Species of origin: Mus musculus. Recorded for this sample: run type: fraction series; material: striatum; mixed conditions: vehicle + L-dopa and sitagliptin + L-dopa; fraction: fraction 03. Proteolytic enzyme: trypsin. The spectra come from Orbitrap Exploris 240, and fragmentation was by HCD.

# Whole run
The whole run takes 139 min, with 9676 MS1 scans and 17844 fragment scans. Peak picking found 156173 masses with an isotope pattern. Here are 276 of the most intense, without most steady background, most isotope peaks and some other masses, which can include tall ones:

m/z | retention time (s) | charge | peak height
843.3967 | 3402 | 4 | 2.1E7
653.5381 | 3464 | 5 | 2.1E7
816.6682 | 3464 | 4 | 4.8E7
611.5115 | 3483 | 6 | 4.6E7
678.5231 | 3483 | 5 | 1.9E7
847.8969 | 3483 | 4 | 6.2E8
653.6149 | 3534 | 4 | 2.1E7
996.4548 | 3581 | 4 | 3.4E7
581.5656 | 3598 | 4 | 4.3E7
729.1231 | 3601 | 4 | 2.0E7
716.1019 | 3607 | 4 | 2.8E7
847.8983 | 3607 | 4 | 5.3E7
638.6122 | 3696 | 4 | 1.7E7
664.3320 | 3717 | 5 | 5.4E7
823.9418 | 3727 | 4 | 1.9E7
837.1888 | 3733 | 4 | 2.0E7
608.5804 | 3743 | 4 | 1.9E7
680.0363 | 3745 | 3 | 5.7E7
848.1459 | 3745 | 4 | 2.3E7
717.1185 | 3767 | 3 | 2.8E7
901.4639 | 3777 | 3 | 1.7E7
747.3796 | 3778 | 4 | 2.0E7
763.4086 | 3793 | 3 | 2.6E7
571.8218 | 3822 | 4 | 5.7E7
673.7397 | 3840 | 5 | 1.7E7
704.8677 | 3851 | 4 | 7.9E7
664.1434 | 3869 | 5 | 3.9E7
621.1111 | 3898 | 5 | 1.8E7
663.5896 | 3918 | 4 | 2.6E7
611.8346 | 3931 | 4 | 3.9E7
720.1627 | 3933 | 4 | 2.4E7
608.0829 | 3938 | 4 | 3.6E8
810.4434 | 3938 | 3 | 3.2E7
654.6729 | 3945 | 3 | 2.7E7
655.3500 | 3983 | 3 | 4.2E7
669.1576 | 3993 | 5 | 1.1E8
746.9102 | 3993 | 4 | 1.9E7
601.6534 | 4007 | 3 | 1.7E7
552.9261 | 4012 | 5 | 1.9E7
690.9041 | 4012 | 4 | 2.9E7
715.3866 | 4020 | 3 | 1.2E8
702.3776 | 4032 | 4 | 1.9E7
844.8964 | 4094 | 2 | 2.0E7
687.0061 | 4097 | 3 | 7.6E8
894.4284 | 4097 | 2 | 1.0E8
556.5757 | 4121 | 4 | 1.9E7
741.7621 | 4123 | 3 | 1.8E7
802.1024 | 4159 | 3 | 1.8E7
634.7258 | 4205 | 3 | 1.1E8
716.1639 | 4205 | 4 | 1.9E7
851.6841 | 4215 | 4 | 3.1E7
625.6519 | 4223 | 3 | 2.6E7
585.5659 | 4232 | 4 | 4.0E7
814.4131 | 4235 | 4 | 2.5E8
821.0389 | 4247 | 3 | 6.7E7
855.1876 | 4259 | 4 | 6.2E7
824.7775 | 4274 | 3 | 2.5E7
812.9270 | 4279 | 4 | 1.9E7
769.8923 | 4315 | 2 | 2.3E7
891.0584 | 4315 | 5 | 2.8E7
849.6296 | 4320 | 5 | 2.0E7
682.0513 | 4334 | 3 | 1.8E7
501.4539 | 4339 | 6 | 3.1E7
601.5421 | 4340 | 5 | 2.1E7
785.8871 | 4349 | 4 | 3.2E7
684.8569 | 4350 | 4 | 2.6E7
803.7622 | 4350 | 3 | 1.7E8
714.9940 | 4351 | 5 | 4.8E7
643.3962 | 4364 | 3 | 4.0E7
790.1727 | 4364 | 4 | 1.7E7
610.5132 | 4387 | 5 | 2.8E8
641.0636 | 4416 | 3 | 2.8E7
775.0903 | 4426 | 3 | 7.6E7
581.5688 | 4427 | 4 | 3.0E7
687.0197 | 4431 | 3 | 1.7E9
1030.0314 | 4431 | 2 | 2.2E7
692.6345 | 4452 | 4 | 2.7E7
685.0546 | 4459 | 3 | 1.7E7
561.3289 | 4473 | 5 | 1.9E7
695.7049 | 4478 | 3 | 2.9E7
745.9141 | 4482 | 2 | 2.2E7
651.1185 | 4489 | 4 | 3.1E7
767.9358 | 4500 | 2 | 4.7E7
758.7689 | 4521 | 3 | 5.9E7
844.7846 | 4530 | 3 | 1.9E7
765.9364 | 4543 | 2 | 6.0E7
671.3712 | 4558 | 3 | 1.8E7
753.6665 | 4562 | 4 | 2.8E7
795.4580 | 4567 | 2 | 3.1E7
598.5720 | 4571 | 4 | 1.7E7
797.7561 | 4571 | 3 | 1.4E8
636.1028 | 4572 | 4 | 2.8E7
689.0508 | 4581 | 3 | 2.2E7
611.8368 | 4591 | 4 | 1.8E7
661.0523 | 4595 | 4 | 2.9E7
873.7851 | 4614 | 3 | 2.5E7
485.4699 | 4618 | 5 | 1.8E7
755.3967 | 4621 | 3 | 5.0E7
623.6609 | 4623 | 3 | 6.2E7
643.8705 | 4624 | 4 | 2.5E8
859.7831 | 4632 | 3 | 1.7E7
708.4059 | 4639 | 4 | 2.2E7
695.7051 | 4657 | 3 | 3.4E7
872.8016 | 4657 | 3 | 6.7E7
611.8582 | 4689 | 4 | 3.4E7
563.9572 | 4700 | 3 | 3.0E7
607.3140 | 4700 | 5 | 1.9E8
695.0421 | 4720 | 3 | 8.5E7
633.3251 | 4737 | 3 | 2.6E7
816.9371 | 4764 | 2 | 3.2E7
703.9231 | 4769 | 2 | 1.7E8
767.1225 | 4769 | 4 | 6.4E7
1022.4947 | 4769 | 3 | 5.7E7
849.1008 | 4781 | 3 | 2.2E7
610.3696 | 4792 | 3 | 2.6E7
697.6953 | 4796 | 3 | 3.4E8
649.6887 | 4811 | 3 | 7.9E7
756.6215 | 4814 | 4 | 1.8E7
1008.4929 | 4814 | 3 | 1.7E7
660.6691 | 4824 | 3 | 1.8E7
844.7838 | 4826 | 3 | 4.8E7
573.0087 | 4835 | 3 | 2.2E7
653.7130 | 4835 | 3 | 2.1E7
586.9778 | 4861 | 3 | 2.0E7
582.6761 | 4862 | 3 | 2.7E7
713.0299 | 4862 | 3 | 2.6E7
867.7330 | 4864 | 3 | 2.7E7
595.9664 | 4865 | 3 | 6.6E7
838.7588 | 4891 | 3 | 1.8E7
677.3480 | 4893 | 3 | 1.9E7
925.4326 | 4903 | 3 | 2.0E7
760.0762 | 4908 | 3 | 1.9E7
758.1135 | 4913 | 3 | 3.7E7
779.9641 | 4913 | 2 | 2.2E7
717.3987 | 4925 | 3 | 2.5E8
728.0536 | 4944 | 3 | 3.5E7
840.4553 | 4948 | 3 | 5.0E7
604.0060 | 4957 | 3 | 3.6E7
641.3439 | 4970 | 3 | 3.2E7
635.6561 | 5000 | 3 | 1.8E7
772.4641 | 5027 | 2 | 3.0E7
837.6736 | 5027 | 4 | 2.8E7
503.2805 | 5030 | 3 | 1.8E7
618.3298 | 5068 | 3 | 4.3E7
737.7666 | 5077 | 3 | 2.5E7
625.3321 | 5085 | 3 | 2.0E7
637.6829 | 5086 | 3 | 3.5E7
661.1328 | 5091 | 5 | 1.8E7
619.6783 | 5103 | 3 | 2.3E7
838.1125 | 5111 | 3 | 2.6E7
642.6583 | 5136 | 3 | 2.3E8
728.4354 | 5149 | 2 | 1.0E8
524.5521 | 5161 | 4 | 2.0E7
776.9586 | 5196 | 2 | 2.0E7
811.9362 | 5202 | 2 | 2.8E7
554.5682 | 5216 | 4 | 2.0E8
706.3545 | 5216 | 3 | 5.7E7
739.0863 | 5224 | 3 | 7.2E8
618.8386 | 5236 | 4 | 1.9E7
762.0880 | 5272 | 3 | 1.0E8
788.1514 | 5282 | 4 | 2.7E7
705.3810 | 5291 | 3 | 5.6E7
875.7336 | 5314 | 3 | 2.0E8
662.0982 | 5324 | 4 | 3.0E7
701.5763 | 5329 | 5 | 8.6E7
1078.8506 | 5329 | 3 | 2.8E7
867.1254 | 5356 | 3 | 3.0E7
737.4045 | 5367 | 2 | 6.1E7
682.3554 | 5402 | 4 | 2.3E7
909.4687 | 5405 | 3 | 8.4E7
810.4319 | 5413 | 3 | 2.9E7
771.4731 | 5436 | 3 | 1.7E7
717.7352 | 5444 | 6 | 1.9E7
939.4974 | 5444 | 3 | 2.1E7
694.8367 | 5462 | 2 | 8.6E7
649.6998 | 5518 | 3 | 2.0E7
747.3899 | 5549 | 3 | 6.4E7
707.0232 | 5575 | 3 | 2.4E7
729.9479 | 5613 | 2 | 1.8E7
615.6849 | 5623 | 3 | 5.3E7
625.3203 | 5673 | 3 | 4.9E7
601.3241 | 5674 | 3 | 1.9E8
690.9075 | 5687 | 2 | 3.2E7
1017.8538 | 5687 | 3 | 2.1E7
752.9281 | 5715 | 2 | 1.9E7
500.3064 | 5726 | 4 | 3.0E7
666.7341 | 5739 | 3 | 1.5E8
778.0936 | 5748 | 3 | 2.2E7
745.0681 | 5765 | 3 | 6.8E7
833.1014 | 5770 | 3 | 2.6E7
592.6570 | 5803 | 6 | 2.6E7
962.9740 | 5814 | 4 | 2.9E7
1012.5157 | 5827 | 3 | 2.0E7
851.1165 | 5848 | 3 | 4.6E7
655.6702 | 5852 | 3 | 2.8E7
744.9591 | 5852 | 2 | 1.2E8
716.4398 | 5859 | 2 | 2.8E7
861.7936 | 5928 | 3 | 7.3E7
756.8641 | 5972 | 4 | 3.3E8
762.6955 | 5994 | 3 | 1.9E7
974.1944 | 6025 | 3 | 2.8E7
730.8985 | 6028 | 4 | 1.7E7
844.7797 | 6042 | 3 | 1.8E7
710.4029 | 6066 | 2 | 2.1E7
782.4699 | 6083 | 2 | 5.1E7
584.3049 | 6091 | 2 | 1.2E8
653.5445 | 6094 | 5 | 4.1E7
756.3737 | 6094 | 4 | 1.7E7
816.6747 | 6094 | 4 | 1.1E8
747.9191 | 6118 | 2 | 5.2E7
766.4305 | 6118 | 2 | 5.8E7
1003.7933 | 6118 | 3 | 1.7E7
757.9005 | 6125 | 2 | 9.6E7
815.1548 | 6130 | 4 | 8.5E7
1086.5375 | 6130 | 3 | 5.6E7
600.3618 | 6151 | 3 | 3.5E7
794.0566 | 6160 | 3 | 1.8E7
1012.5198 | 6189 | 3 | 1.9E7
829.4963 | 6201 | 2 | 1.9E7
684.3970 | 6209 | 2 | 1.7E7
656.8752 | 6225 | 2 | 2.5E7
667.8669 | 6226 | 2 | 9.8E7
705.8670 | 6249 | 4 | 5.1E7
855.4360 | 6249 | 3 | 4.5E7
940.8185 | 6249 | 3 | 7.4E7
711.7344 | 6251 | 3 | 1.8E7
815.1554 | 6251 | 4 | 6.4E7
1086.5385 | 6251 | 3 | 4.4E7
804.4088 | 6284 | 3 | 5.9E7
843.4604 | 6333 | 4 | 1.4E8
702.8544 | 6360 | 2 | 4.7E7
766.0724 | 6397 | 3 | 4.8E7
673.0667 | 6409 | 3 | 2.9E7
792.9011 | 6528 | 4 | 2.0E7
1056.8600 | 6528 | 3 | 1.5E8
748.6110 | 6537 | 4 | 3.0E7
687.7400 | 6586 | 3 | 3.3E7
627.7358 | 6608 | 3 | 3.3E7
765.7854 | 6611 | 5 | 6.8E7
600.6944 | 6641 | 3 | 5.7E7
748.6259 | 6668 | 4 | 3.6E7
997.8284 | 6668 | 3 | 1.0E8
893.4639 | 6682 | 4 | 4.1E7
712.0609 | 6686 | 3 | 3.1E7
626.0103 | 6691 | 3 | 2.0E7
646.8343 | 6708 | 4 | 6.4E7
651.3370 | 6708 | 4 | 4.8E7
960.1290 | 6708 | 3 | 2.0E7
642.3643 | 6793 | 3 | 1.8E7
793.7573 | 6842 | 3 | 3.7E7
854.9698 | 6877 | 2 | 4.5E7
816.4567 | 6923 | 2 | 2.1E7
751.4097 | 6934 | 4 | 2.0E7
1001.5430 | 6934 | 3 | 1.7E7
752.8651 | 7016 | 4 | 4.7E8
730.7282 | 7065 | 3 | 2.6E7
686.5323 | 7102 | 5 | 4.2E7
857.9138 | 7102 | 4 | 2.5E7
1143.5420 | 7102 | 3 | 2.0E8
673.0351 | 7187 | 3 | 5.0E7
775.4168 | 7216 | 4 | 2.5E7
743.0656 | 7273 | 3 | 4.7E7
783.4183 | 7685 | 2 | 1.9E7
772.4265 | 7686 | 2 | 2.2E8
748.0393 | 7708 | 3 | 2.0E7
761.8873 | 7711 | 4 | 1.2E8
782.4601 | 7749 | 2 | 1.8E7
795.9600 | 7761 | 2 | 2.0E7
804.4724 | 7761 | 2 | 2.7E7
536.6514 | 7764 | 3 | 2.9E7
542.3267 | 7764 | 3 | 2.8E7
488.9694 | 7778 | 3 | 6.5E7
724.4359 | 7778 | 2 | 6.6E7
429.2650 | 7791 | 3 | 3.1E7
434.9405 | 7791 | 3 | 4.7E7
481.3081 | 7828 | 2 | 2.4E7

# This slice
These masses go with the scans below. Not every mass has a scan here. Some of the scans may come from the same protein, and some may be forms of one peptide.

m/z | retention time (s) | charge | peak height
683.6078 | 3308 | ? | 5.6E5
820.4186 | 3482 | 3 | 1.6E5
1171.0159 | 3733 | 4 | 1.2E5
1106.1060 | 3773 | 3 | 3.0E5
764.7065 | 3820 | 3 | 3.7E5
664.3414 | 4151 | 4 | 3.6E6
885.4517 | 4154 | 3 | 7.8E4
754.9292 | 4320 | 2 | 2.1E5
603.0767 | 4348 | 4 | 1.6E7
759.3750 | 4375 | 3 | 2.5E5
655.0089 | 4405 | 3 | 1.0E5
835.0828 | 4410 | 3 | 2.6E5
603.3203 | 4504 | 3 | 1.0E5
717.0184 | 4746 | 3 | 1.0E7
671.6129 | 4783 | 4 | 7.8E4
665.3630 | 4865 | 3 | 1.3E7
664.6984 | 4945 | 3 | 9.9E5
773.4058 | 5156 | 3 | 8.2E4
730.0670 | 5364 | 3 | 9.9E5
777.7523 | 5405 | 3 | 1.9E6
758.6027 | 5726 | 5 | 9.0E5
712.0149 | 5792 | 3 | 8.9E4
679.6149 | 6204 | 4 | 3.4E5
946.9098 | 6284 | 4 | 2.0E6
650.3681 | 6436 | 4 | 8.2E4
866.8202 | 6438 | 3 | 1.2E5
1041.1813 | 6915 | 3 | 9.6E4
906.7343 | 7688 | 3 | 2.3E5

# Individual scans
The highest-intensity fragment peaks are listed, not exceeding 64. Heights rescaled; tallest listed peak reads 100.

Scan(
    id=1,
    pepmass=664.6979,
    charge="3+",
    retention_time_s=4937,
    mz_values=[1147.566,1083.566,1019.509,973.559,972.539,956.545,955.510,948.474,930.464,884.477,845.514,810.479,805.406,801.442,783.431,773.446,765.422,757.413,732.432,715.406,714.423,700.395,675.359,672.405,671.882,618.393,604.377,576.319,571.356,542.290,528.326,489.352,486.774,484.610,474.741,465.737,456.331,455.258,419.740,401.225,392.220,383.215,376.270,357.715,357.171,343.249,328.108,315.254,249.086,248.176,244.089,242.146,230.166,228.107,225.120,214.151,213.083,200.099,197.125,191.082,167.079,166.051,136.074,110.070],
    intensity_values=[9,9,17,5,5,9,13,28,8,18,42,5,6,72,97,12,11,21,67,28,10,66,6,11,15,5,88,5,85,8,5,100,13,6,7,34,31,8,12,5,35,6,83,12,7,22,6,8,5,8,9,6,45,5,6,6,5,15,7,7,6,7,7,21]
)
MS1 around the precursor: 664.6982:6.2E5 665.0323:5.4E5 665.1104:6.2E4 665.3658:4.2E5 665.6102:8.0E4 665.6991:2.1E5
Annotated peaks: y(1) +K(tmt) at 376.270 | y(2) +L at 489.352 | y(3) +D at 604.377 | y(4) +Q at 732.432 | y(5) +L at 845.514 | b(1) +(tmt)-I at 343.249 | b(2) +I at 456.331 | b(3) +D at 571.356 | b(4) +E at 700.395 | b(5) +T at 801.442 | b(6) +M(ox) at 948.474 | b(7) +A at 1019.509 | b(8) +Q at 1147.566 | y(4)-18 at 714.423 | y(4)-17 at 715.406 | y(4)-18^2 at 357.715 | y(6)-17 at 956.545 | b(5)-18 at 783.431 | b(6)-64 at 884.477 | b(6)-18 at 930.464 | b(7)-64 at 955.510 | b(8)-64 at 1083.566 | a(1) at 315.254 | a(4) at 672.405 | a(5) at 773.446 | internal-AQ at 200.099 | internal-QL-28 at 214.151 | internal-QL at 242.146 | internal-QD at 244.089 | internal-TM(ox) at 249.086 | internal-LQD at 357.171 | intact tag at 230.166
First choice: (tmt)-IIDETM(ox)AQLQDLK(tmt)
Confidence in the match: 99%

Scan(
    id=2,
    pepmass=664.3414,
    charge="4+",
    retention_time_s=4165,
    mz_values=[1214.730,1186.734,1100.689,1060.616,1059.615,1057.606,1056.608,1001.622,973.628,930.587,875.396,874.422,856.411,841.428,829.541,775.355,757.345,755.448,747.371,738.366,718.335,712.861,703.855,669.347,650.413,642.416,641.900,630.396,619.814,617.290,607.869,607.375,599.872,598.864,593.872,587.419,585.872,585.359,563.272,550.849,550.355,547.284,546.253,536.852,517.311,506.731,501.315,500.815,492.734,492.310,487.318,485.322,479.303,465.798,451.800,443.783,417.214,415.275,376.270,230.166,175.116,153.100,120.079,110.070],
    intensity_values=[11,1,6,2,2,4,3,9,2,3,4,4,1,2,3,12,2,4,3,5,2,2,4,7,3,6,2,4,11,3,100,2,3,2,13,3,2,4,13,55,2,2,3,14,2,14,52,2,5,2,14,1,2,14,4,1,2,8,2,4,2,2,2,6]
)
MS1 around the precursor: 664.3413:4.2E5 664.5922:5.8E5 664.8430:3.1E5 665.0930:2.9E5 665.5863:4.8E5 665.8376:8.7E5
Annotated peaks: y(1) +R at 175.116 | y(3) +QN at 417.214 | y(4) +E at 546.253 | y(5) +A at 617.290 | y(6) +T at 718.335 | y(7) +G at 775.355 | y(8) +V at 874.422 | b(3) +(tmt)-STE at 547.284 | b(6) +PC(cam)A at 875.396 | b(7)^2 +H at 506.731 | b(8)^2 +L at 563.272 | b(9)^2 +L at 619.814 | b(10)^2 +V at 669.347 | b(11)^2 +S at 712.861 | b(14)^2 +SIG at 841.428 | y(7)-18 at 757.345 | y(8)-18 at 856.411 | b(11)-18^2 at 703.855 | b(12)-18^2 at 747.371 | H immonium at 110.070 | intact tag at 230.166
First choice: (tmt)-STEPC(cam)AHLLVSSIGVVGTAEQNR
Confidence in the match: 99%

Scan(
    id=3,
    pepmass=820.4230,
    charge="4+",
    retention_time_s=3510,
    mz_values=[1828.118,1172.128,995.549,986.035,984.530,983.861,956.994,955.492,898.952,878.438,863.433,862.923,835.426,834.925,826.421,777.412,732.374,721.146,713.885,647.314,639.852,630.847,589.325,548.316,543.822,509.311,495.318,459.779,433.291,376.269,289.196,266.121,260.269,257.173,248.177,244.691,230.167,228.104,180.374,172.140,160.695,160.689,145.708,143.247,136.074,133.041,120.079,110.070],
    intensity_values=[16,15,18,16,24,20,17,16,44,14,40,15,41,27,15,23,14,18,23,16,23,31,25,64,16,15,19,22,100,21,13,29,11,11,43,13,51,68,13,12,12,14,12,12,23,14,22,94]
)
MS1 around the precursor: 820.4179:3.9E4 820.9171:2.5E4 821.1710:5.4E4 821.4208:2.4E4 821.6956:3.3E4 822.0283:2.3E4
Annotated peaks: none made
First choice: unassigned

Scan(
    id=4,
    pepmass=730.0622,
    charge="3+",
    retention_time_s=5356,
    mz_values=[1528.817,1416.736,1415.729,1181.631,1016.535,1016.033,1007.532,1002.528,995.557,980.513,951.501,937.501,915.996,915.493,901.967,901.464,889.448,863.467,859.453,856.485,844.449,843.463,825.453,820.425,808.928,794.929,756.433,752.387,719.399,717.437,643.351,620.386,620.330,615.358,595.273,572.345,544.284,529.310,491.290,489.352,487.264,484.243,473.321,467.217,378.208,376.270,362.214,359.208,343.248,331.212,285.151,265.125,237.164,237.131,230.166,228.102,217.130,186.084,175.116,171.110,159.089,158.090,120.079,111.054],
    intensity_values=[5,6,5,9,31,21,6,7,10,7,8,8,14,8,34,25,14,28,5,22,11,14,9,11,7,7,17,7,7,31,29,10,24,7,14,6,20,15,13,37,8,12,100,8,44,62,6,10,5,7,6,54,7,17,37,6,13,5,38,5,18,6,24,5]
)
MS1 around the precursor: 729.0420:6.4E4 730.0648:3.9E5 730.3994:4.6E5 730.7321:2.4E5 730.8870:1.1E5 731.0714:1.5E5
Annotated peaks: y(1) +R at 175.116 | y(5) at 572.345 | y(8) +GNL at 856.485 | y(16)^2 at 915.493 | b(1) +(tmt)-E at 359.208 | b(2) +Q at 487.264 | b(3) +G at 544.284 | b(4) +V at 643.351 | b(5) +L at 756.433 | b(6) +S at 843.463 | b(11)^2 at 752.387 | b(12)^2 +L at 808.928 | b(13)^2 +A at 844.449 | b(14)^2 +N at 901.464 | b(16)^2 +VI at 1007.532 | y(1)-17 at 158.090 | y(9)-17 at 995.557 | y(10)-17 at 1181.631 | y(12)-17 at 1415.729 | y(13)-17 at 1528.817 | b(6)-18 at 825.453 | a(1) at 331.212 | a(4) at 615.358 | internal-QGV at 285.151 | F immonium at 120.079 | W immonium at 159.089 | intact tag at 230.166 | b(14)^2 13C at 901.967 | y(16)^2 13C at 915.996 | y(12)-17 13C at 1416.736
First choice: (tmt)-EQGVLSFWRGNLANVIR
Confidence in the match: 90%

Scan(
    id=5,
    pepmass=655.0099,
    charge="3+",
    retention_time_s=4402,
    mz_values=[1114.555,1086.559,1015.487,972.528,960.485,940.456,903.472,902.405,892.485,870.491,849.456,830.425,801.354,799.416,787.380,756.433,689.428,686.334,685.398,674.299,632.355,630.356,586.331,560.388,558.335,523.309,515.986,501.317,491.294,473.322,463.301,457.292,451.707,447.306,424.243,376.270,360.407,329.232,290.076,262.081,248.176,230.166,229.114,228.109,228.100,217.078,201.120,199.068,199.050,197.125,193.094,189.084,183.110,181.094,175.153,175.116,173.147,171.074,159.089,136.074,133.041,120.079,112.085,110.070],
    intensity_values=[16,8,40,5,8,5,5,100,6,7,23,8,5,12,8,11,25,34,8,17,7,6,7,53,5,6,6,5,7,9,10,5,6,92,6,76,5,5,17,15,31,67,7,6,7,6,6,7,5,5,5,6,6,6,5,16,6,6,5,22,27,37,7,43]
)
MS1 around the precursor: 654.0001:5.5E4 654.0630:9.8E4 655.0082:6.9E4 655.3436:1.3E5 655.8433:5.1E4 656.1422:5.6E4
Annotated peaks: y(1) +K(tmt) at 376.270 | y(2) +A at 447.306 | y(3) +L at 560.388 | y(4) +E at 689.428 | y(5) +C(cam) at 849.456 | b(2) +TD at 217.078 | b(6) at 674.299 | b(7) +I at 787.380 | b(8) +D at 902.405 | b(8)^2 at 451.707 | b(9) +L at 1015.487 | b(10) +V at 1114.555 | b(2)-18 at 199.068 | a(2) at 189.084 | a(10) at 1086.559 | internal-ID-28 at 201.120 | internal-ID at 229.114 | internal-C(cam)E-28 at 262.081 | internal-C(cam)E at 290.076 | R-17 immonium at 112.085 | C(cam) immonium at 133.041 | intact tag at 230.166
First choice: TDTRAEIDLVC(cam)ELAK(tmt)
Confidence in the match: 99%

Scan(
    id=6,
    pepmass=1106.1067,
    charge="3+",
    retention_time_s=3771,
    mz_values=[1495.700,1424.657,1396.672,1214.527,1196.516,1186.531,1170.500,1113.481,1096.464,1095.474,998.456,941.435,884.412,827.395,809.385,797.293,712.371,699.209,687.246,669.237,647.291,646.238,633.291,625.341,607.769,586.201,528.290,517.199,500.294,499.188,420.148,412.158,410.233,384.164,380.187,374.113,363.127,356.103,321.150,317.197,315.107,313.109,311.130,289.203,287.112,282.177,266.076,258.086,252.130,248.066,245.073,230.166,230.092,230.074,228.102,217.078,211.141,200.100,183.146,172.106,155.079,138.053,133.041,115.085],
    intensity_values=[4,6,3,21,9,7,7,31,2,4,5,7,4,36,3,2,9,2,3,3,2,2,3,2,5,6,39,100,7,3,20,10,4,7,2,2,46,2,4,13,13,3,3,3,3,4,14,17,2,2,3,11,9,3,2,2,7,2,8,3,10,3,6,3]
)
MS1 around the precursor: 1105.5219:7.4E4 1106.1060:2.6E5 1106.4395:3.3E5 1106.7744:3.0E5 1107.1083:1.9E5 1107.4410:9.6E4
Annotated peaks: y(2) +C(cam)S at 266.076 | y(3) +P at 363.127 | y(4) +G at 420.148 | y(5) +P at 517.199 | y(6) +E at 646.238 | b(1) +(tmt)-S at 317.197 | b(3) +PN at 528.290 | b(4) +P at 625.341 | b(5) +S at 712.371 | b(6) +D at 827.395 | b(7) +G at 884.412 | b(8) +G at 941.435 | b(9) +G at 998.456 | b(10) +D at 1113.481 | b(11) +T at 1214.527 | b(13) +PL at 1424.657 | b(14) +A at 1495.700 | y(2)-18 at 248.066 | y(5)-18 at 499.188 | b(6)-18 at 809.385 | b(10)-18 at 1095.474 | b(10)-17 at 1096.464 | b(11)-18 at 1196.516 | a(1) at 289.203 | a(3) at 500.294 | a(11) at 1186.531 | a(13) at 1396.672 | internal-PG at 155.079 | internal-AQ-28 at 172.106 | internal-PL-28 at 183.146 | internal-AQ at 200.100 | internal-PL at 211.141 | internal-DT at 217.078 | internal-DGG at 230.074 | internal-PC(cam)-28 at 230.092 | internal-DE at 245.073 | internal-PGP at 252.130 | internal-PC(cam) at 258.086 | internal-PLA at 282.177 | internal-GPC(cam) at 315.107 | internal-DEE-18 at 356.103 | internal-DEE at 374.113 | internal-PLAQ at 410.233 | internal-PGPC(cam) at 412.158 | C(cam) immonium at 133.041 | intact tag at 230.166
First choice: (tmt)-SPNPSDGGGDTPLAQSDEEDGDDGGAEPGPC(cam)S
Confidence in the match: 90%

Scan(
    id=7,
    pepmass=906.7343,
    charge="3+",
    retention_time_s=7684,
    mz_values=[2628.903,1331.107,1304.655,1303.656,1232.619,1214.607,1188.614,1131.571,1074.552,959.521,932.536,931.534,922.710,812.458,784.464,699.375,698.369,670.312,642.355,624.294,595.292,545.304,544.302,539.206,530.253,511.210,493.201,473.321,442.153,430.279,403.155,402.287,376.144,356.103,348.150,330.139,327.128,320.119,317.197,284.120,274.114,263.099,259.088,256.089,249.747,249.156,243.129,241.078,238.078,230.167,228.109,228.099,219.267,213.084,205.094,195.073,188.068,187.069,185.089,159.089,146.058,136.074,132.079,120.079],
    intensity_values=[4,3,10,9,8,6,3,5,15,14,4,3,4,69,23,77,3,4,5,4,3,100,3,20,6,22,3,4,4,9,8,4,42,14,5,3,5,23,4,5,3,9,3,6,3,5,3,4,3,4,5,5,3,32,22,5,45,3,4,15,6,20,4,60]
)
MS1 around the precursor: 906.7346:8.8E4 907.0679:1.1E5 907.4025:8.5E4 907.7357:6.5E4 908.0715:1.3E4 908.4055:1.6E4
Annotated peaks: y(1) +W at 205.094 | y(2) +D at 320.119 | b(1) +(tmt)-S at 317.197 | b(2) +L at 430.279 | b(3) +D at 545.304 | b(4) +P at 642.355 | b(5) +G at 699.375 | b(6) +L at 812.458 | b(7) +F at 959.521 | b(8) +D at 1074.552 | b(9) +G at 1131.571 | b(10) +T at 1232.619 | b(11) +A at 1303.656 | b(10)-18 at 1214.607 | a(2) at 402.287 | a(6) at 784.464 | a(7) at 931.534 | internal-DP-28 at 185.089 | internal-DA at 187.069 | internal-DP at 213.084 | internal-EE-18 at 241.078 | internal-IE at 243.129 | internal-EE at 259.088 | internal-FD at 263.099 | internal-APD at 284.120 | internal-YY at 327.128 | internal-PDY at 376.144 | internal-DYY at 442.153 | internal-PGLFD at 530.253 | internal-PDYY at 539.206 | F immonium at 120.079 | Y immonium at 136.074 | W immonium at 159.089 | intact tag at 230.167 | b(11) 13C at 1304.655
First choice: (tmt)-SLDPGLFDGTAPDYYIEEDADW
Confidence in the match: 99%

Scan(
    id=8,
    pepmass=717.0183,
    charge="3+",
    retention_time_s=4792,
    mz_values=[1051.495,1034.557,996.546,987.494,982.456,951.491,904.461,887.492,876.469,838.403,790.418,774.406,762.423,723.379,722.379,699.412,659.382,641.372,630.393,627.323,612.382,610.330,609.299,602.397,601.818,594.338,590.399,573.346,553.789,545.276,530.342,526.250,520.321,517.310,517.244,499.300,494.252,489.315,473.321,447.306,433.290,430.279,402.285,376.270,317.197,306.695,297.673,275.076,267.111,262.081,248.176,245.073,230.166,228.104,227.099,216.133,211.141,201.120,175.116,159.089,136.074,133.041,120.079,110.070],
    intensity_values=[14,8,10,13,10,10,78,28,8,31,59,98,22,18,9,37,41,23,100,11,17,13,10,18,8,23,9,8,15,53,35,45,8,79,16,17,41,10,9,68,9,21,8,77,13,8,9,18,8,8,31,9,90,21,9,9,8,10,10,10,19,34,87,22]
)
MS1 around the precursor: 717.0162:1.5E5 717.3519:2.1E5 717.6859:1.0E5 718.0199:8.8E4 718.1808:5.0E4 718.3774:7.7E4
Annotated peaks: y(1) +K(tmt) at 376.270 | y(2) +A at 447.306 | y(3) +M(ox) at 594.338 | y(3)^2 at 297.673 | y(4) +E at 723.379 | y(5) +D at 838.403 | y(6) +L at 951.491 | b(1) +(tmt)-S at 317.197 | b(2) +L at 430.279 | b(3) +S at 517.310 | b(4) +L at 630.393 | b(5) +C(cam) at 790.418 | b(6) +N at 904.461 | b(7) +M(ox) at 1051.495 | y(3)-64 at 530.342 | y(4)-64 at 659.382 | y(5)-64 at 774.406 | y(6)-64 at 887.492 | y(7)-64 at 1034.557 | b(3)-18 at 499.300 | b(4)-18 at 612.382 | b(7)-64 at 987.494 | a(2) at 402.285 | a(3) at 489.315 | a(4) at 602.397 | a(5) at 762.423 | a(6) at 876.469 | internal-LS at 201.120 | internal-DE at 245.073 | internal-NM(ox) at 262.081 | internal-C(cam)N at 275.076 | F immonium at 120.079 | C(cam) immonium at 133.041 | intact tag at 230.166
First choice: (tmt)-SLSLC(cam)NM(ox)FLDEM(ox)AK(tmt)
Confidence in the match: 99%

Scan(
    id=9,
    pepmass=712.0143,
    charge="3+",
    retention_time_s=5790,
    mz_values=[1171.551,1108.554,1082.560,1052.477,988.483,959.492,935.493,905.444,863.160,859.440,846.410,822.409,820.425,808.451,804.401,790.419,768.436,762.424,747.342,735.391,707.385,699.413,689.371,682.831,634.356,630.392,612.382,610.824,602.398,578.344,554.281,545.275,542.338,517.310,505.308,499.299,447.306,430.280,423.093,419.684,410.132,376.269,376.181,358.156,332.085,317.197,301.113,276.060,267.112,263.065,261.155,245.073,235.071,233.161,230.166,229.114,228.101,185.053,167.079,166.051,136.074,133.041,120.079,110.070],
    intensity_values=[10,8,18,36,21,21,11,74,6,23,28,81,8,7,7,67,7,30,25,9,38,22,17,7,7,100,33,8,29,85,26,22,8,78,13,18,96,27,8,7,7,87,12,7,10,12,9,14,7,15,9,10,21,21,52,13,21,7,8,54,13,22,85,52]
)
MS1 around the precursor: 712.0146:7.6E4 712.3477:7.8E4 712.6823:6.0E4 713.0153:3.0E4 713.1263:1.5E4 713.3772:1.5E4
Against scan 8, the neutral mass is about 15.01 Da lighter. Recurring here: scan 8's b(1), b(2), b(3), b(4), b(5), y(1) and y(2).
Annotated peaks: y(1) +K(tmt) at 376.269 | y(2) +A at 447.306 | y(3) +M at 578.344 | y(4) +E at 707.385 | y(5) +D at 822.409 | y(6) +L at 935.493 | y(7) +F at 1082.560 | b(1) +(tmt)-S at 317.197 | b(2) +L at 430.280 | b(3) +S at 517.310 | b(4) +L at 630.392 | b(5) +C(cam) at 790.419 | b(6) +N(deam) at 905.444 | b(7) +M(ox) at 1052.477 | y(4)-18 at 689.371 | y(5)-18 at 804.401 | b(3)-18 at 499.299 | b(4)-18 at 612.382 | b(7)-64 at 988.483 | a(4) at 602.398 | a(5) at 762.424 | internal-LD at 229.114 | internal-FL-28 at 233.161 | internal-N(deam)M(ox)-28 at 235.071 | internal-DE at 245.073 | internal-FL at 261.155 | internal-N(deam)M(ox) at 263.065 | internal-C(cam)N(deam) at 276.060 | internal-LDE at 358.156 | internal-FLD at 376.181 | internal-N(deam)M(ox)F at 410.132 | internal-C(cam)N(deam)M(ox) at 423.093 | F immonium at 120.079 | C(cam) immonium at 133.041 | intact tag at 230.166
First choice: (tmt)-SLSLC(cam)N(deam)M(ox)FLDEMAK(tmt)
Confidence in the match: 99%

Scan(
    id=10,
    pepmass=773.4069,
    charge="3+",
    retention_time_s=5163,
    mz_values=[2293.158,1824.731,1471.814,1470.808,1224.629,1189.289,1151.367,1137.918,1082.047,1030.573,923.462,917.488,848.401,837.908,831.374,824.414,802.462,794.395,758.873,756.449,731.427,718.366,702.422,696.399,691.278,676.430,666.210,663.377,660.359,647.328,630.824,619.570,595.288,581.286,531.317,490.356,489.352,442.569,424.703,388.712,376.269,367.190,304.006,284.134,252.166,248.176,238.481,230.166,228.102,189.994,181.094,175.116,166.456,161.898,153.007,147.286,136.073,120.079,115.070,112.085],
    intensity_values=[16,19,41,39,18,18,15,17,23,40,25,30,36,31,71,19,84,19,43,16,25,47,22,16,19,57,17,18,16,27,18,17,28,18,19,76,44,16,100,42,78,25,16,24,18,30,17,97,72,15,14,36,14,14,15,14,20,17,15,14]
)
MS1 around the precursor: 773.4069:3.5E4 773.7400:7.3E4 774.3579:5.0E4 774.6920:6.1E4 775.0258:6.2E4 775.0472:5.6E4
Annotated peaks: y(1) +R at 175.116 | y(5) at 531.317 | y(7) +SL at 731.427 | y(8) +A at 802.462 | y(9) +D at 917.488 | y(10) +L at 1030.573 | y(14) at 1470.808 | b(4)^2 at 367.190 | b(5) +D at 848.401 | b(5)^2 at 424.703 | b(8)^2 +PPF at 595.288 | b(11)^2 +VLD at 758.873 | b(12)^2 +A at 794.395 | b(13)^2 +S at 837.908 | b(5)-17 at 831.374 | R-17 immonium at 112.085 | F immonium at 120.079 | intact tag at 230.166 | y(14) 13C at 1471.814
First choice: (tmt)-SMERDPPFVLDASLGVISR
Confidence in the match: 99%

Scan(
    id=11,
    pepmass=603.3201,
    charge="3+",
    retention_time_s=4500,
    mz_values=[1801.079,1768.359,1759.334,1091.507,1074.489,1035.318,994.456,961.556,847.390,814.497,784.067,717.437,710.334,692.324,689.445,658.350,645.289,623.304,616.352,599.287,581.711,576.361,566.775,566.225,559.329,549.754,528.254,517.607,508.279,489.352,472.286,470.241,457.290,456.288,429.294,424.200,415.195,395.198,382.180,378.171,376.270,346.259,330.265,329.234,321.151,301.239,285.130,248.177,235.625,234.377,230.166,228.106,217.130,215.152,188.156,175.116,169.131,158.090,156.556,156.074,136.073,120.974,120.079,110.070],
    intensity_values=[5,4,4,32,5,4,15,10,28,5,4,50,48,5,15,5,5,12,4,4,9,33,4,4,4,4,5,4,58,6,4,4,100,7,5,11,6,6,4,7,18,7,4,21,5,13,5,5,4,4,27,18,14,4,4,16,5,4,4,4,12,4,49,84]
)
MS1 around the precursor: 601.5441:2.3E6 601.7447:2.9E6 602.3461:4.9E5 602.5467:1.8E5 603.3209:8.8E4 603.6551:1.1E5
Annotated peaks: y(1) +R at 175.116 | y(3) +GY at 395.198 | y(4) +L at 508.279 | y(5) +D at 623.304 | y(6) +S at 710.334 | y(7) +H at 847.390 | y(7)^2 at 424.200 | y(8) +F at 994.456 | y(9) +P at 1091.507 | b(1) +(tmt)-V at 329.234 | b(2) +Q at 457.290 | b(4) +FI at 717.437 | b(5) +P at 814.497 | b(6) +F at 961.556 | y(1)-17 at 158.090 | y(2)-17 at 321.151 | y(3)-17 at 378.171 | y(6)-18 at 692.324 | y(7)-18^2 at 415.195 | y(9)-17 at 1074.489 | a(1) at 301.239 | a(2) at 429.294 | a(3) at 576.361 | a(4) at 689.445 | internal-FH at 285.130 | internal-PFH at 382.180 | H immonium at 110.070 | F immonium at 120.079 | Y immonium at 136.073 | intact tag at 230.166
First choice: (tmt)-VQFIPFHSDLGYR
Confidence in the match: 99%

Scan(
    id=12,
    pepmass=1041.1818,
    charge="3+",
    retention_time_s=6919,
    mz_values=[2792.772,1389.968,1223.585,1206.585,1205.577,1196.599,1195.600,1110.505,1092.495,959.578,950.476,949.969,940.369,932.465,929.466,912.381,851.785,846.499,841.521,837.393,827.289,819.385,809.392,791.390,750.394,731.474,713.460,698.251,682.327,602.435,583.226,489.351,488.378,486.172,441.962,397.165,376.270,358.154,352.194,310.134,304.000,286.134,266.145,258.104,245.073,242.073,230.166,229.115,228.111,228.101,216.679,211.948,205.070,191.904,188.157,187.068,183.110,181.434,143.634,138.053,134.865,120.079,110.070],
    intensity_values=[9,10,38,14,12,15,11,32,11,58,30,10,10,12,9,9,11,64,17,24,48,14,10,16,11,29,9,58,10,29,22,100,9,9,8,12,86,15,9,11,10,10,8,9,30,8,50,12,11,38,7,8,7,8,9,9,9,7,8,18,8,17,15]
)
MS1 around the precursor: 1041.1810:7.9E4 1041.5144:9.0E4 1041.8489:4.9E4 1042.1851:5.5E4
Annotated peaks: y(1) +K(tmt) at 376.270 | y(2) +L at 489.351 | y(3) +I at 602.435 | y(4) +E at 731.474 | y(5) +D at 846.499 | y(6) +I at 959.578 | y(15)^2 at 949.969 | b(3) +EAG at 258.104 | b(8) at 837.393 | b(9) +I at 950.476 | b(10) +C(cam) at 1110.505 | b(11) +L at 1223.585 | y(4)-18 at 713.460 | b(7)-18 at 682.327 | b(8)-18 at 819.385 | b(9)-18 at 932.465 | b(10)-18 at 1092.495 | b(11)-18 at 1205.577 | a(11) at 1195.600 | internal-GLD at 286.134 | internal-PPD at 310.134 | internal-ITH at 352.194 | internal-DEI at 358.154 | internal-PPDS at 397.165 | internal-PDSGE at 486.172 | internal-PPDSGE at 583.226 | H immonium at 110.070 | intact tag at 230.166 | a(11) 13C at 1196.599 | b(11)-18 13C at 1206.585
First choice: EAGLDITHIC(cam)LPPDSGEDEIIDEILK(tmt)
Confidence in the match: 90%

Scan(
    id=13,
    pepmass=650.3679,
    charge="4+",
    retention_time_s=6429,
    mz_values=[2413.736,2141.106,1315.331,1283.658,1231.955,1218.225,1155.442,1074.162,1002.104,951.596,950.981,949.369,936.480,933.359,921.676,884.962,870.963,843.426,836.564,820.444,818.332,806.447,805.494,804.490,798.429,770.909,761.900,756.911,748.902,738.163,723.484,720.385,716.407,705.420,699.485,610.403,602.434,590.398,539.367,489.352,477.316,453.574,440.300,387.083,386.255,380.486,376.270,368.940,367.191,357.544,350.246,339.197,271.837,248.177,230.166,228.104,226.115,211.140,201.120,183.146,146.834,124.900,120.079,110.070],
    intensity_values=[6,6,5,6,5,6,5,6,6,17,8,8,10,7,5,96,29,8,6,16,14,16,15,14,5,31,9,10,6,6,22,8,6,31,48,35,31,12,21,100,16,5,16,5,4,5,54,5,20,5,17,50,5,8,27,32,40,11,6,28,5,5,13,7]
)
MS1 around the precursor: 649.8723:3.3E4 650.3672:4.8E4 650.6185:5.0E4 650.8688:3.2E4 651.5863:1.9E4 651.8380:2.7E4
Annotated peaks: y(1) +K(tmt) at 376.270 | y(2) +L at 489.352 | y(3) +I at 602.434 | y(4) +P at 699.485 | y(4)^2 at 350.246 | b(2) +(tmt)-PL at 440.300 | b(3) +V at 539.367 | b(4) +A at 610.403 | b(5) +L at 723.484 | b(6) +L at 836.564 | b(7) +D at 951.596 | b(11)^2 at 720.385 | b(12)^2 +T at 770.909 | b(13)^2 +V at 820.444 | b(14)^2 +E at 884.962 | b(12)-18^2 at 761.900 | internal-PI-28 at 183.146 | internal-TV at 201.120 | internal-PI at 211.140 | intact tag at 230.166
First choice: (tmt)-PLVALLDGRDC(cam)TVEMPILK(tmt)
Confidence in the match: 99%

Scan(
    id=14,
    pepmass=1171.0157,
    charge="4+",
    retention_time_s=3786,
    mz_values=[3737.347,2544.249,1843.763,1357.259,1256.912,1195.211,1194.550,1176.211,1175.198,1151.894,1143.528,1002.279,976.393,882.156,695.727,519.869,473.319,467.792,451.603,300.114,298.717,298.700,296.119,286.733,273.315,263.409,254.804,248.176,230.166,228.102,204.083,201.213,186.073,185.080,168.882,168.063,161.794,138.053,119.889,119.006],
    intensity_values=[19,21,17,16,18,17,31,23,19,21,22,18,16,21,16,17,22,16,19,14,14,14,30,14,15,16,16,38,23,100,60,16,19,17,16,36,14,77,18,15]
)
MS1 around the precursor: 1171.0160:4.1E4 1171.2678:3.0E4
Annotated peaks: none made
First choice: no peptide assigned

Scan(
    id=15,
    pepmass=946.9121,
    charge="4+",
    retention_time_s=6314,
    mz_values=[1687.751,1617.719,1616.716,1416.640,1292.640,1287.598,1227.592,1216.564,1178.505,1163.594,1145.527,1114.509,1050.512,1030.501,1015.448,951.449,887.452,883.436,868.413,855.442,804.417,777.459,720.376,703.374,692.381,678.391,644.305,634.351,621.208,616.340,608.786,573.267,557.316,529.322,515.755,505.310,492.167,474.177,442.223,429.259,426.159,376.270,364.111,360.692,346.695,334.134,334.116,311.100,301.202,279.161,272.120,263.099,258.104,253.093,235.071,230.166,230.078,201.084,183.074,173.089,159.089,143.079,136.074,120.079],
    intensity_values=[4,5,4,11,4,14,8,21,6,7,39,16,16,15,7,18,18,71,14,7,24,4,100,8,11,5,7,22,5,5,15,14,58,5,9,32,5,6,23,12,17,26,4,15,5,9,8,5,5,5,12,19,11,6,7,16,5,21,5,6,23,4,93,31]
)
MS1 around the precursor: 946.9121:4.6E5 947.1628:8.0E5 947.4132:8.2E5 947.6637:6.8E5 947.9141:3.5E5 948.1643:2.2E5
Annotated peaks: none made
First choice: no reliable match

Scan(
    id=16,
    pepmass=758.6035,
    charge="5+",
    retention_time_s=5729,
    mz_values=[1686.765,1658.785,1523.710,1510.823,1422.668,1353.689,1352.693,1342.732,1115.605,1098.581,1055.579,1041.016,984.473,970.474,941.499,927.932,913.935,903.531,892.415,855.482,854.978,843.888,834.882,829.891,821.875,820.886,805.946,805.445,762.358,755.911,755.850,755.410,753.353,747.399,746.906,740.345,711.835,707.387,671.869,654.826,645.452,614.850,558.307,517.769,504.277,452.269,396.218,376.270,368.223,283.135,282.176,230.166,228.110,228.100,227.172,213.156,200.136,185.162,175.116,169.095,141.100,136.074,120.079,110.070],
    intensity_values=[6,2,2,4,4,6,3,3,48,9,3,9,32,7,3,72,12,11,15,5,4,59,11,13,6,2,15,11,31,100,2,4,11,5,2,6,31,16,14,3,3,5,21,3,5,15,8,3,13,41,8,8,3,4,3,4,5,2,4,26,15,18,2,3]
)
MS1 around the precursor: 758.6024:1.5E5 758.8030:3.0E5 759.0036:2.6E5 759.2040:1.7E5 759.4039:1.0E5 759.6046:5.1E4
Annotated peaks: y(1) +R at 175.116 | y(3) +LK(tmt) at 645.452 | y(5) +EE at 903.531 | y(5)^2 at 452.269 | y(7) +PD at 1115.605 | y(7)^2 at 558.307 | y(8)^2 +I at 614.850 | y(9) +N at 1342.732 | y(9)^2 at 671.869 | y(10)^2 +A at 707.387 | y(11) +P at 1510.823 | y(11)^2 at 755.911 | y(11)^3 at 504.277 | y(12)^2 +V at 805.445 | y(13)^2 +V at 854.978 | b(6)^2 at 517.769 | b(9) +LC(cam)D at 1422.668 | b(9)^2 at 711.835 | b(10) +T at 1523.710 | b(10)^2 at 762.358 | b(11) +Y at 1686.765 | b(11)^2 at 843.888 | b(12)^2 +P at 892.415 | b(13)^2 +A at 927.932 | b(14)^2 +L at 984.473 | b(15)^2 +L at 1041.016 | y(7)-17 at 1098.581 | y(11)-18^2 at 746.906 | y(11)-17^2 at 747.399 | b(10)-18^2 at 753.353 | b(11)-18^2 at 834.882 | a(11) at 1658.785 | internal-PA-28 at 141.100 | internal-PA at 169.095 | internal-LV-28 at 185.162 | internal-LV at 213.156 | internal-LL at 227.172 | internal-PAL at 282.176 | internal-PAN at 283.135 | internal-PANI at 396.218 | internal-PDEELK(tmt) at 941.499 | Y immonium at 136.074 | intact tag at 230.166 | y(12)^2 13C at 805.946 | y(13)^2 13C at 855.482
First choice: (tmt)-INERYELC(cam)DTYPALLVVPANIPDEELK(tmt)R
Confidence in the match: 99%

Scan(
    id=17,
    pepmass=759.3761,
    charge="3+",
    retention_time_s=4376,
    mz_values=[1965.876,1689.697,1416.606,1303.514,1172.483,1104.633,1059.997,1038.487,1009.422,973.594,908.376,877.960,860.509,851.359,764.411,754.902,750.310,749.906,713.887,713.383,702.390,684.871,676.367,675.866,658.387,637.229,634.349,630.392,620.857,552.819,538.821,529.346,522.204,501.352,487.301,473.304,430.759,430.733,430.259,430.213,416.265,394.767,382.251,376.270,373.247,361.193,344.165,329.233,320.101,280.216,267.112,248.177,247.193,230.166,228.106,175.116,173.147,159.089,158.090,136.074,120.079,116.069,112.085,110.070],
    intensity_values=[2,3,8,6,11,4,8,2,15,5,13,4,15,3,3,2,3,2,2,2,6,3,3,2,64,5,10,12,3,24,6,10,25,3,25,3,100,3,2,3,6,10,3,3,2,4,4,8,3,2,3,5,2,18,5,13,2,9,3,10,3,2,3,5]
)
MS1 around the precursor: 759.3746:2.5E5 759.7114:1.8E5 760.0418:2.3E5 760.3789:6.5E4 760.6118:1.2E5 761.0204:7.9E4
Annotated peaks: none made
First choice: unknown

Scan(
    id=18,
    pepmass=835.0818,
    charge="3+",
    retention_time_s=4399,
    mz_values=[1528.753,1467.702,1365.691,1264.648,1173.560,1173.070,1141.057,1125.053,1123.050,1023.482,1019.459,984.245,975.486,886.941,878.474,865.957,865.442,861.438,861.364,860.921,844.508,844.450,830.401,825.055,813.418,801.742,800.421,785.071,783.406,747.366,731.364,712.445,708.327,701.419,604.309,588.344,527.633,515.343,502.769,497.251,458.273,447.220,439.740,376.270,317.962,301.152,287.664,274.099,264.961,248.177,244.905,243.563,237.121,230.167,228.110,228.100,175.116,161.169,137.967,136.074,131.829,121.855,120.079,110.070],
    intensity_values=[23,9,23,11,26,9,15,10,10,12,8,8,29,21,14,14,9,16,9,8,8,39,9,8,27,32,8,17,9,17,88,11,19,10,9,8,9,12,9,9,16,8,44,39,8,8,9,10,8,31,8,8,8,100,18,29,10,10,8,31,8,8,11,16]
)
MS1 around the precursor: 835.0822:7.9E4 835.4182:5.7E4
Annotated peaks: y(1) +K(tmt) at 376.270 | y(4) +C(cam)WR at 878.474 | y(4)^2 at 439.740 | y(5)^2 +D at 497.251 | y(8) +GTL at 1264.648 | y(9) +T at 1365.691 | y(10) +Y at 1528.753 | y(11)^2 +M at 830.401 | y(12)^2 +I at 886.941 | y(15)^2 +GTD at 1023.482 | b(1) +(tmt)-K(succ) at 458.273 | b(4) +GTD at 731.364 | b(5) +I at 844.450 | b(6) +M at 975.486 | y(2)-17 at 515.343 | y(3)-17 at 701.419 | y(4)-17 at 861.438 | b(11)-17^2 at 747.366 | a(3) at 588.344 | internal-GTD at 274.099 | Y immonium at 136.074 | intact tag at 230.167
First choice: (tmt)-K(succ)GTDIMYTGTLDC(cam)WRK(tmt)
Confidence in the match: 90%

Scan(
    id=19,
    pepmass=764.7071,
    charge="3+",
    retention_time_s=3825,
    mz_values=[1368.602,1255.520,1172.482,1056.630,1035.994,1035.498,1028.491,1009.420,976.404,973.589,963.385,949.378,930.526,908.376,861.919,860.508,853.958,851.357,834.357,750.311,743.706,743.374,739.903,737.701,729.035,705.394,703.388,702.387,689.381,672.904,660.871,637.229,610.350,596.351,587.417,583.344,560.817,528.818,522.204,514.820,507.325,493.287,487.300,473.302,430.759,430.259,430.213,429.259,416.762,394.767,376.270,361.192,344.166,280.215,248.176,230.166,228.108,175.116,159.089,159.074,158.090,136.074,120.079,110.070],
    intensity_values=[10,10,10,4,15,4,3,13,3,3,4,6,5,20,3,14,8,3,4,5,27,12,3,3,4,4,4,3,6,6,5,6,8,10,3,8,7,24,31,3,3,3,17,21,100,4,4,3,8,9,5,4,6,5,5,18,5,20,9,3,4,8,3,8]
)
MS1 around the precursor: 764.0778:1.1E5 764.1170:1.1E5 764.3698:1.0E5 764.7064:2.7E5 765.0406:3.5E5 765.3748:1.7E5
Annotated peaks: none made
First choice: unidentified

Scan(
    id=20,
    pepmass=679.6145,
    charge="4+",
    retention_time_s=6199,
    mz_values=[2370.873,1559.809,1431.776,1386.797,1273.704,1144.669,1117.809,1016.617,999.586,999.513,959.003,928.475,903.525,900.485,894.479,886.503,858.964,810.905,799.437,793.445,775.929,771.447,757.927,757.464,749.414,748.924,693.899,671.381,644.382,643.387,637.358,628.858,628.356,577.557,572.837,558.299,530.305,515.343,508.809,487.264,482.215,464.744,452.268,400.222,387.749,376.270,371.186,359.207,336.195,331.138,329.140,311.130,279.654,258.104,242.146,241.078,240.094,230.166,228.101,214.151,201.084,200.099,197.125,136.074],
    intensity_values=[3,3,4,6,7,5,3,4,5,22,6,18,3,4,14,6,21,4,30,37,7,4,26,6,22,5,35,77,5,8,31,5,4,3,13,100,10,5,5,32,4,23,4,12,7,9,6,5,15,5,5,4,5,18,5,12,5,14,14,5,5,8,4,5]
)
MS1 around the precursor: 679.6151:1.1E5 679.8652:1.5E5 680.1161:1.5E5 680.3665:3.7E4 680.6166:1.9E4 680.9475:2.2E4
Annotated peaks: y(1) +K(tmt) at 376.270 | y(4)^2 +LER at 387.749 | y(5) +E at 903.525 | y(5)^2 at 452.268 | y(6) +L at 1016.617 | y(6)^2 at 508.809 | y(7) +Q at 1144.669 | y(7)^2 at 572.837 | y(8) +E at 1273.704 | y(8)^2 at 637.358 | y(9) +L at 1386.797 | y(9)^2 at 693.899 | y(10)^2 +Q at 757.927 | y(11)^2 +A at 793.445 | y(12)^2 +M at 858.964 | y(13)^2 +A at 894.479 | y(14)^2 +E at 959.003 | b(1) +(tmt)-E at 359.207 | b(2) +Q at 487.264 | b(3) +A at 558.299 | b(4) +L at 671.381 | b(5) +Q at 799.437 | b(6) +E at 928.475 | b(7) +A at 999.513 | y(2)-17 at 515.343 | y(3)-17 at 644.382 | y(4)-17 at 757.464 | y(5)-17 at 886.503 | y(6)-17 at 999.586 | y(8)-18^2 at 628.356 | y(10)-18^2 at 748.924 | y(10)-17^2 at 749.414 | a(3) at 530.305 | a(4) at 643.387 | a(5) at 771.447 | a(6) at 900.485 | internal-QA at 200.099 | internal-EA at 201.084 | internal-LQ-28 at 214.151 | internal-QE-18 at 240.094 | internal-LQ at 242.146 | internal-QE at 258.104 | internal-QEA-18 at 311.130 | internal-QEA at 329.140 | internal-MAQ at 331.138 | internal-LQE at 371.186 | intact tag at 230.166 | y(8)-18^2 13C at 628.858
First choice: (tmt)-EQALQEAMAQLEQLELERK(tmt)
Confidence in the match: 99%

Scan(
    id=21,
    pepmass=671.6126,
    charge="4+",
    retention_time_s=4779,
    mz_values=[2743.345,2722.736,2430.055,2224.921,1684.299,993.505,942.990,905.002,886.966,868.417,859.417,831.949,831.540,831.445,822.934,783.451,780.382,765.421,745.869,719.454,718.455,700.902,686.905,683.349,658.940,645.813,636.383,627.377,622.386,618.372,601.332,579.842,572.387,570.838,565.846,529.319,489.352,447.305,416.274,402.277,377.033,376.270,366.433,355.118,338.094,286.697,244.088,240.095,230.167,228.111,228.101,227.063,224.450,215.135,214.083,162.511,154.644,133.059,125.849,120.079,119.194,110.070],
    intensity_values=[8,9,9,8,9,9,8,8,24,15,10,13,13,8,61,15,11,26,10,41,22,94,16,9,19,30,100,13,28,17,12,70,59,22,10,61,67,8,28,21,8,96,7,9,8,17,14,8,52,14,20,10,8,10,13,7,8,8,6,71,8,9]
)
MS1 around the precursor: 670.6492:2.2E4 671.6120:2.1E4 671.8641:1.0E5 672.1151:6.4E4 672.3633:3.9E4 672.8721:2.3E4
Annotated peaks: y(1) +K(tmt) at 376.270 | y(2) +L at 489.352 | y(3) +M(ox) at 636.383 | y(4) +F at 783.451 | b(2) +(tmt)-MK(tmt) at 718.455 | b(3) +I at 831.540 | b(3)^2 at 416.274 | b(5)^2 +PE at 529.319 | b(6)^2 +T at 579.842 | b(8)^2 +LE at 700.902 | b(9)^2 +E at 765.421 | b(10)^2 +D at 822.934 | b(11)^2 +Q at 886.966 | y(3)-64 at 572.387 | y(3)-18 at 618.372 | y(4)-64 at 719.454 | b(6)-18^2 at 570.838 | b(7)-18^2 at 627.377 | internal-TL at 215.135 | internal-DQ at 244.088 | F immonium at 120.079 | intact tag at 230.167
First choice: (tmt)-MK(tmt)IPETLEEDQQFM(ox)LK(tmt)
Confidence in the match: 99%

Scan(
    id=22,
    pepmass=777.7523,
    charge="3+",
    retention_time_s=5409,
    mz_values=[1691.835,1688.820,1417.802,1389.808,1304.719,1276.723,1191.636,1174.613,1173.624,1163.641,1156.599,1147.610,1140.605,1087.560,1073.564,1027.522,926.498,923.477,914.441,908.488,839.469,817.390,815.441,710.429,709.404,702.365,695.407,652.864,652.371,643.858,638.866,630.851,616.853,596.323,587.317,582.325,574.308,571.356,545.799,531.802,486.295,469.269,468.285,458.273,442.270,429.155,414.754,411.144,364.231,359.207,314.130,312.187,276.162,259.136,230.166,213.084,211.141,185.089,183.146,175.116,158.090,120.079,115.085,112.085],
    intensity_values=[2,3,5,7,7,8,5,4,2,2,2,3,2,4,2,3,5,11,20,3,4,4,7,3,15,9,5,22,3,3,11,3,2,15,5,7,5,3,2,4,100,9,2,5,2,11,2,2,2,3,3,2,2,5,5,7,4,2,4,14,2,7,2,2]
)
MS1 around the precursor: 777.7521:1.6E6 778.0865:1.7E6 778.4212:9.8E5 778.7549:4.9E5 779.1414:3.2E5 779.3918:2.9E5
Annotated peaks: y(1) +R at 175.116 | y(2) +T at 276.162 | y(4) +PL at 486.295 | y(6) +TD at 702.365 | y(7) +D at 817.390 | y(8) +P at 914.441 | y(9) +L at 1027.522 | y(10) +L at 1140.605 | b(1) +(tmt)-E at 359.207 | b(2) +V at 458.273 | b(3) +L at 571.356 | b(4)^2 +R at 364.231 | b(7)^2 +ESF at 545.799 | b(8) +T at 1191.636 | b(8)^2 at 596.323 | b(9) +L at 1304.719 | b(9)^2 at 652.864 | b(10) +L at 1417.802 | b(10)^2 at 709.404 | b(12)^2 +PD at 815.441 | b(14)^2 +TD at 923.477 | y(1)-17 at 158.090 | y(2)-17 at 259.136 | y(4)-18 at 468.285 | y(4)-17 at 469.269 | b(4)-17 at 710.429 | b(5)-17 at 839.469 | b(6)-17 at 926.498 | b(7)-17 at 1073.564 | b(8)-18 at 1173.624 | b(8)-17 at 1174.613 | b(8)-18^2 at 587.317 | b(9)-18^2 at 643.858 | a(8) at 1163.641 | a(9) at 1276.723 | a(10) at 1389.808 | internal-LP-28 at 183.146 | internal-PD-28 at 185.089 | internal-LP at 211.141 | internal-PD at 213.084 | internal-PLT at 312.187 | internal-PDT at 314.130 | internal-PDTD at 429.155 | R-17 immonium at 112.085 | F immonium at 120.079 | intact tag at 230.166
First choice: (tmt)-EVLRESFTLLPDTDPLTR
Confidence in the match: 99%

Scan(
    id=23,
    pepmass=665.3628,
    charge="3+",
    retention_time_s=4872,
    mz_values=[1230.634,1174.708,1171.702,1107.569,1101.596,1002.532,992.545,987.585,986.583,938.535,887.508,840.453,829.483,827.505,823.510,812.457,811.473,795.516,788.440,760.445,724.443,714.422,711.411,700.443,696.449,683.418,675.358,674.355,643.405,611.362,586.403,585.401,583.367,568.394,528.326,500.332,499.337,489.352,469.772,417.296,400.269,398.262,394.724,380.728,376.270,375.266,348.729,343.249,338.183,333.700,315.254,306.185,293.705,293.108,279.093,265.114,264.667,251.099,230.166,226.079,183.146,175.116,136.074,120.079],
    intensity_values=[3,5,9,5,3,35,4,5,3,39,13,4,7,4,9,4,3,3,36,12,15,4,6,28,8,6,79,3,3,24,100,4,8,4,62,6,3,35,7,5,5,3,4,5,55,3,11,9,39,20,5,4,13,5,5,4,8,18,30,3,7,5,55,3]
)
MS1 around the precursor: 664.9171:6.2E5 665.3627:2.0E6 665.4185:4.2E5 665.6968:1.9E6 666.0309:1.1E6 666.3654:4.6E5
Annotated peaks: y(1) +K(tmt) at 376.270 | y(2) +L at 489.352 | y(3) +P at 586.403 | y(3)^2 at 293.705 | y(4) +N at 700.443 | y(5) +E at 829.483 | y(6) +Y at 992.545 | y(7) +D at 1107.569 | b(1) +(tmt)-L at 343.249 | b(2) +G at 400.269 | b(3) +Q at 528.326 | b(4) +M(ox) at 675.358 | b(5) +I at 788.440 | b(6) +V at 887.508 | b(7) +D at 1002.532 | y(3)-18 at 568.394 | y(4)-17 at 683.418 | y(5)-18 at 811.473 | y(5)-17 at 812.457 | b(4)-64 at 611.362 | b(5)-64 at 724.443 | b(6)-64 at 823.510 | b(7)-64 at 938.535 | b(8)-64 at 1101.596 | b(9)-64 at 1230.634 | a(1) at 315.254 | a(3) at 500.332 | a(5) at 760.445 | internal-DY-28 at 251.099 | internal-YE-28 at 265.114 | internal-DY at 279.093 | internal-YE at 293.108 | Y immonium at 136.074 | intact tag at 230.166
First choice: (tmt)-LGQM(ox)IVDYENPLK(tmt)
Confidence in the match: 99%

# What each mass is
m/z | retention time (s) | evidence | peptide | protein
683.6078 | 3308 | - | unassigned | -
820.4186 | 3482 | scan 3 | unassigned | -
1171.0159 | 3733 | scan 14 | unassigned | -
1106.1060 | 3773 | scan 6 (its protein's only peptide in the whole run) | (tmt)-SPNPSDGGGDTPLAQSDEEDGDDGGAEPGPC(cam)S | Dbndd2 (rests on one peptide)
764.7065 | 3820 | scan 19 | unassigned | -
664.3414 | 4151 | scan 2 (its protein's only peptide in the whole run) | (tmt)-STEPC(cam)AHLLVSSIGVVGTAEQNR | Ddt (rests on one peptide)
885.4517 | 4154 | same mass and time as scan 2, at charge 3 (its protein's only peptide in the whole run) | (tmt)-STEPC(cam)AHLLVSSIGVVGTAEQNR | Ddt (rests on one peptide)
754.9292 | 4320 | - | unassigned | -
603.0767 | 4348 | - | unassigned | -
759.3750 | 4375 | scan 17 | unassigned | -
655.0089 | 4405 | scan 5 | TDTRAEIDLVC(cam)ELAK(tmt) | Mthfd1l
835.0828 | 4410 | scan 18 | (tmt)-K(succ)GTDIMYTGTLDC(cam)WRK(tmt) | Slc25a5
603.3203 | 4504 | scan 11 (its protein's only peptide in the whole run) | (tmt)-VQFIPFHSDLGYR | Abhd12 (rests on one peptide)
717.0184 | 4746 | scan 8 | (tmt)-SLSLC(cam)NM(ox)FLDEM(ox)AK(tmt) | Nckap1
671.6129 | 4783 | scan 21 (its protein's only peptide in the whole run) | (tmt)-MK(tmt)IPETLEEDQQFM(ox)LK(tmt) | Sec63 (rests on one peptide)
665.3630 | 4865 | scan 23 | (tmt)-LGQM(ox)IVDYENPLK(tmt) | Nckap1
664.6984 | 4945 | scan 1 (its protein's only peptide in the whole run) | (tmt)-IIDETM(ox)AQLQDLK(tmt) | Smc1a (rests on one peptide)
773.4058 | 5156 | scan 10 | (tmt)-SMERDPPFVLDASLGVISR | Mtmr2
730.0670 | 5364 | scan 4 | (tmt)-EQGVLSFWRGNLANVIR | Slc25a5
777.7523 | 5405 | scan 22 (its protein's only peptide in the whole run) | (tmt)-EVLRESFTLLPDTDPLTR | Jmy (rests on one peptide)
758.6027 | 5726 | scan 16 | (tmt)-INERYELC(cam)DTYPALLVVPANIPDEELK(tmt)R | Mtmr2
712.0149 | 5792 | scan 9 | (tmt)-SLSLC(cam)N(deam)M(ox)FLDEMAK(tmt) | Nckap1
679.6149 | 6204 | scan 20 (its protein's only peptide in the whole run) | (tmt)-EQALQEAMAQLEQLELERK(tmt) | Swap70 (rests on one peptide)
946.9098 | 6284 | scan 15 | unassigned | -
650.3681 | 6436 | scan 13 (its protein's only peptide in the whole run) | (tmt)-PLVALLDGRDC(cam)TVEMPILK(tmt) | Ctbp1 (or a close relative) (rests on one peptide)
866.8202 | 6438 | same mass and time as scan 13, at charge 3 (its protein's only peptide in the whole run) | (tmt)-PLVALLDGRDC(cam)TVEMPILK(tmt) | Ctbp1 (or a close relative) (rests on one peptide)
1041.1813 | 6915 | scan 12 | EAGLDITHIC(cam)LPPDSGEDEIIDEILK(tmt) | Mthfd1l
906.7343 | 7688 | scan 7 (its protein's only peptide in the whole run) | (tmt)-SLDPGLFDGTAPDYYIEEDADW | Kazn (rests on one peptide)

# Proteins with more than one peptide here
- Scans 4 and 18: 2 peptides of ADP/ATP translocase 2 (Slc25a5, P51881). These scans cover residues 64-80 and 245-260 of its 298 residues.
- Scans 5 and 12: 2 peptides of Monofunctional C1-tetrahydrofolate synthase, mitochondrial (Mthfd1l, Q3V3R1). These scans cover residues 120-145 and 803-817 of its 977 residues.
- Scans 8, 9 and 23: 2 peptides of Nck-associated protein 1 (Nckap1, P28660). These scans cover residues 178-190 and 595-608 of its 1128 residues.
- Scans 10 and 16: 2 peptides of Phosphatidylinositol-3,5-bisphosphate 3-phosphatase MTMR2 (Mtmr2, Q9Z2D1). These scans cover residues 116-134 and 230-257 of its 643 residues.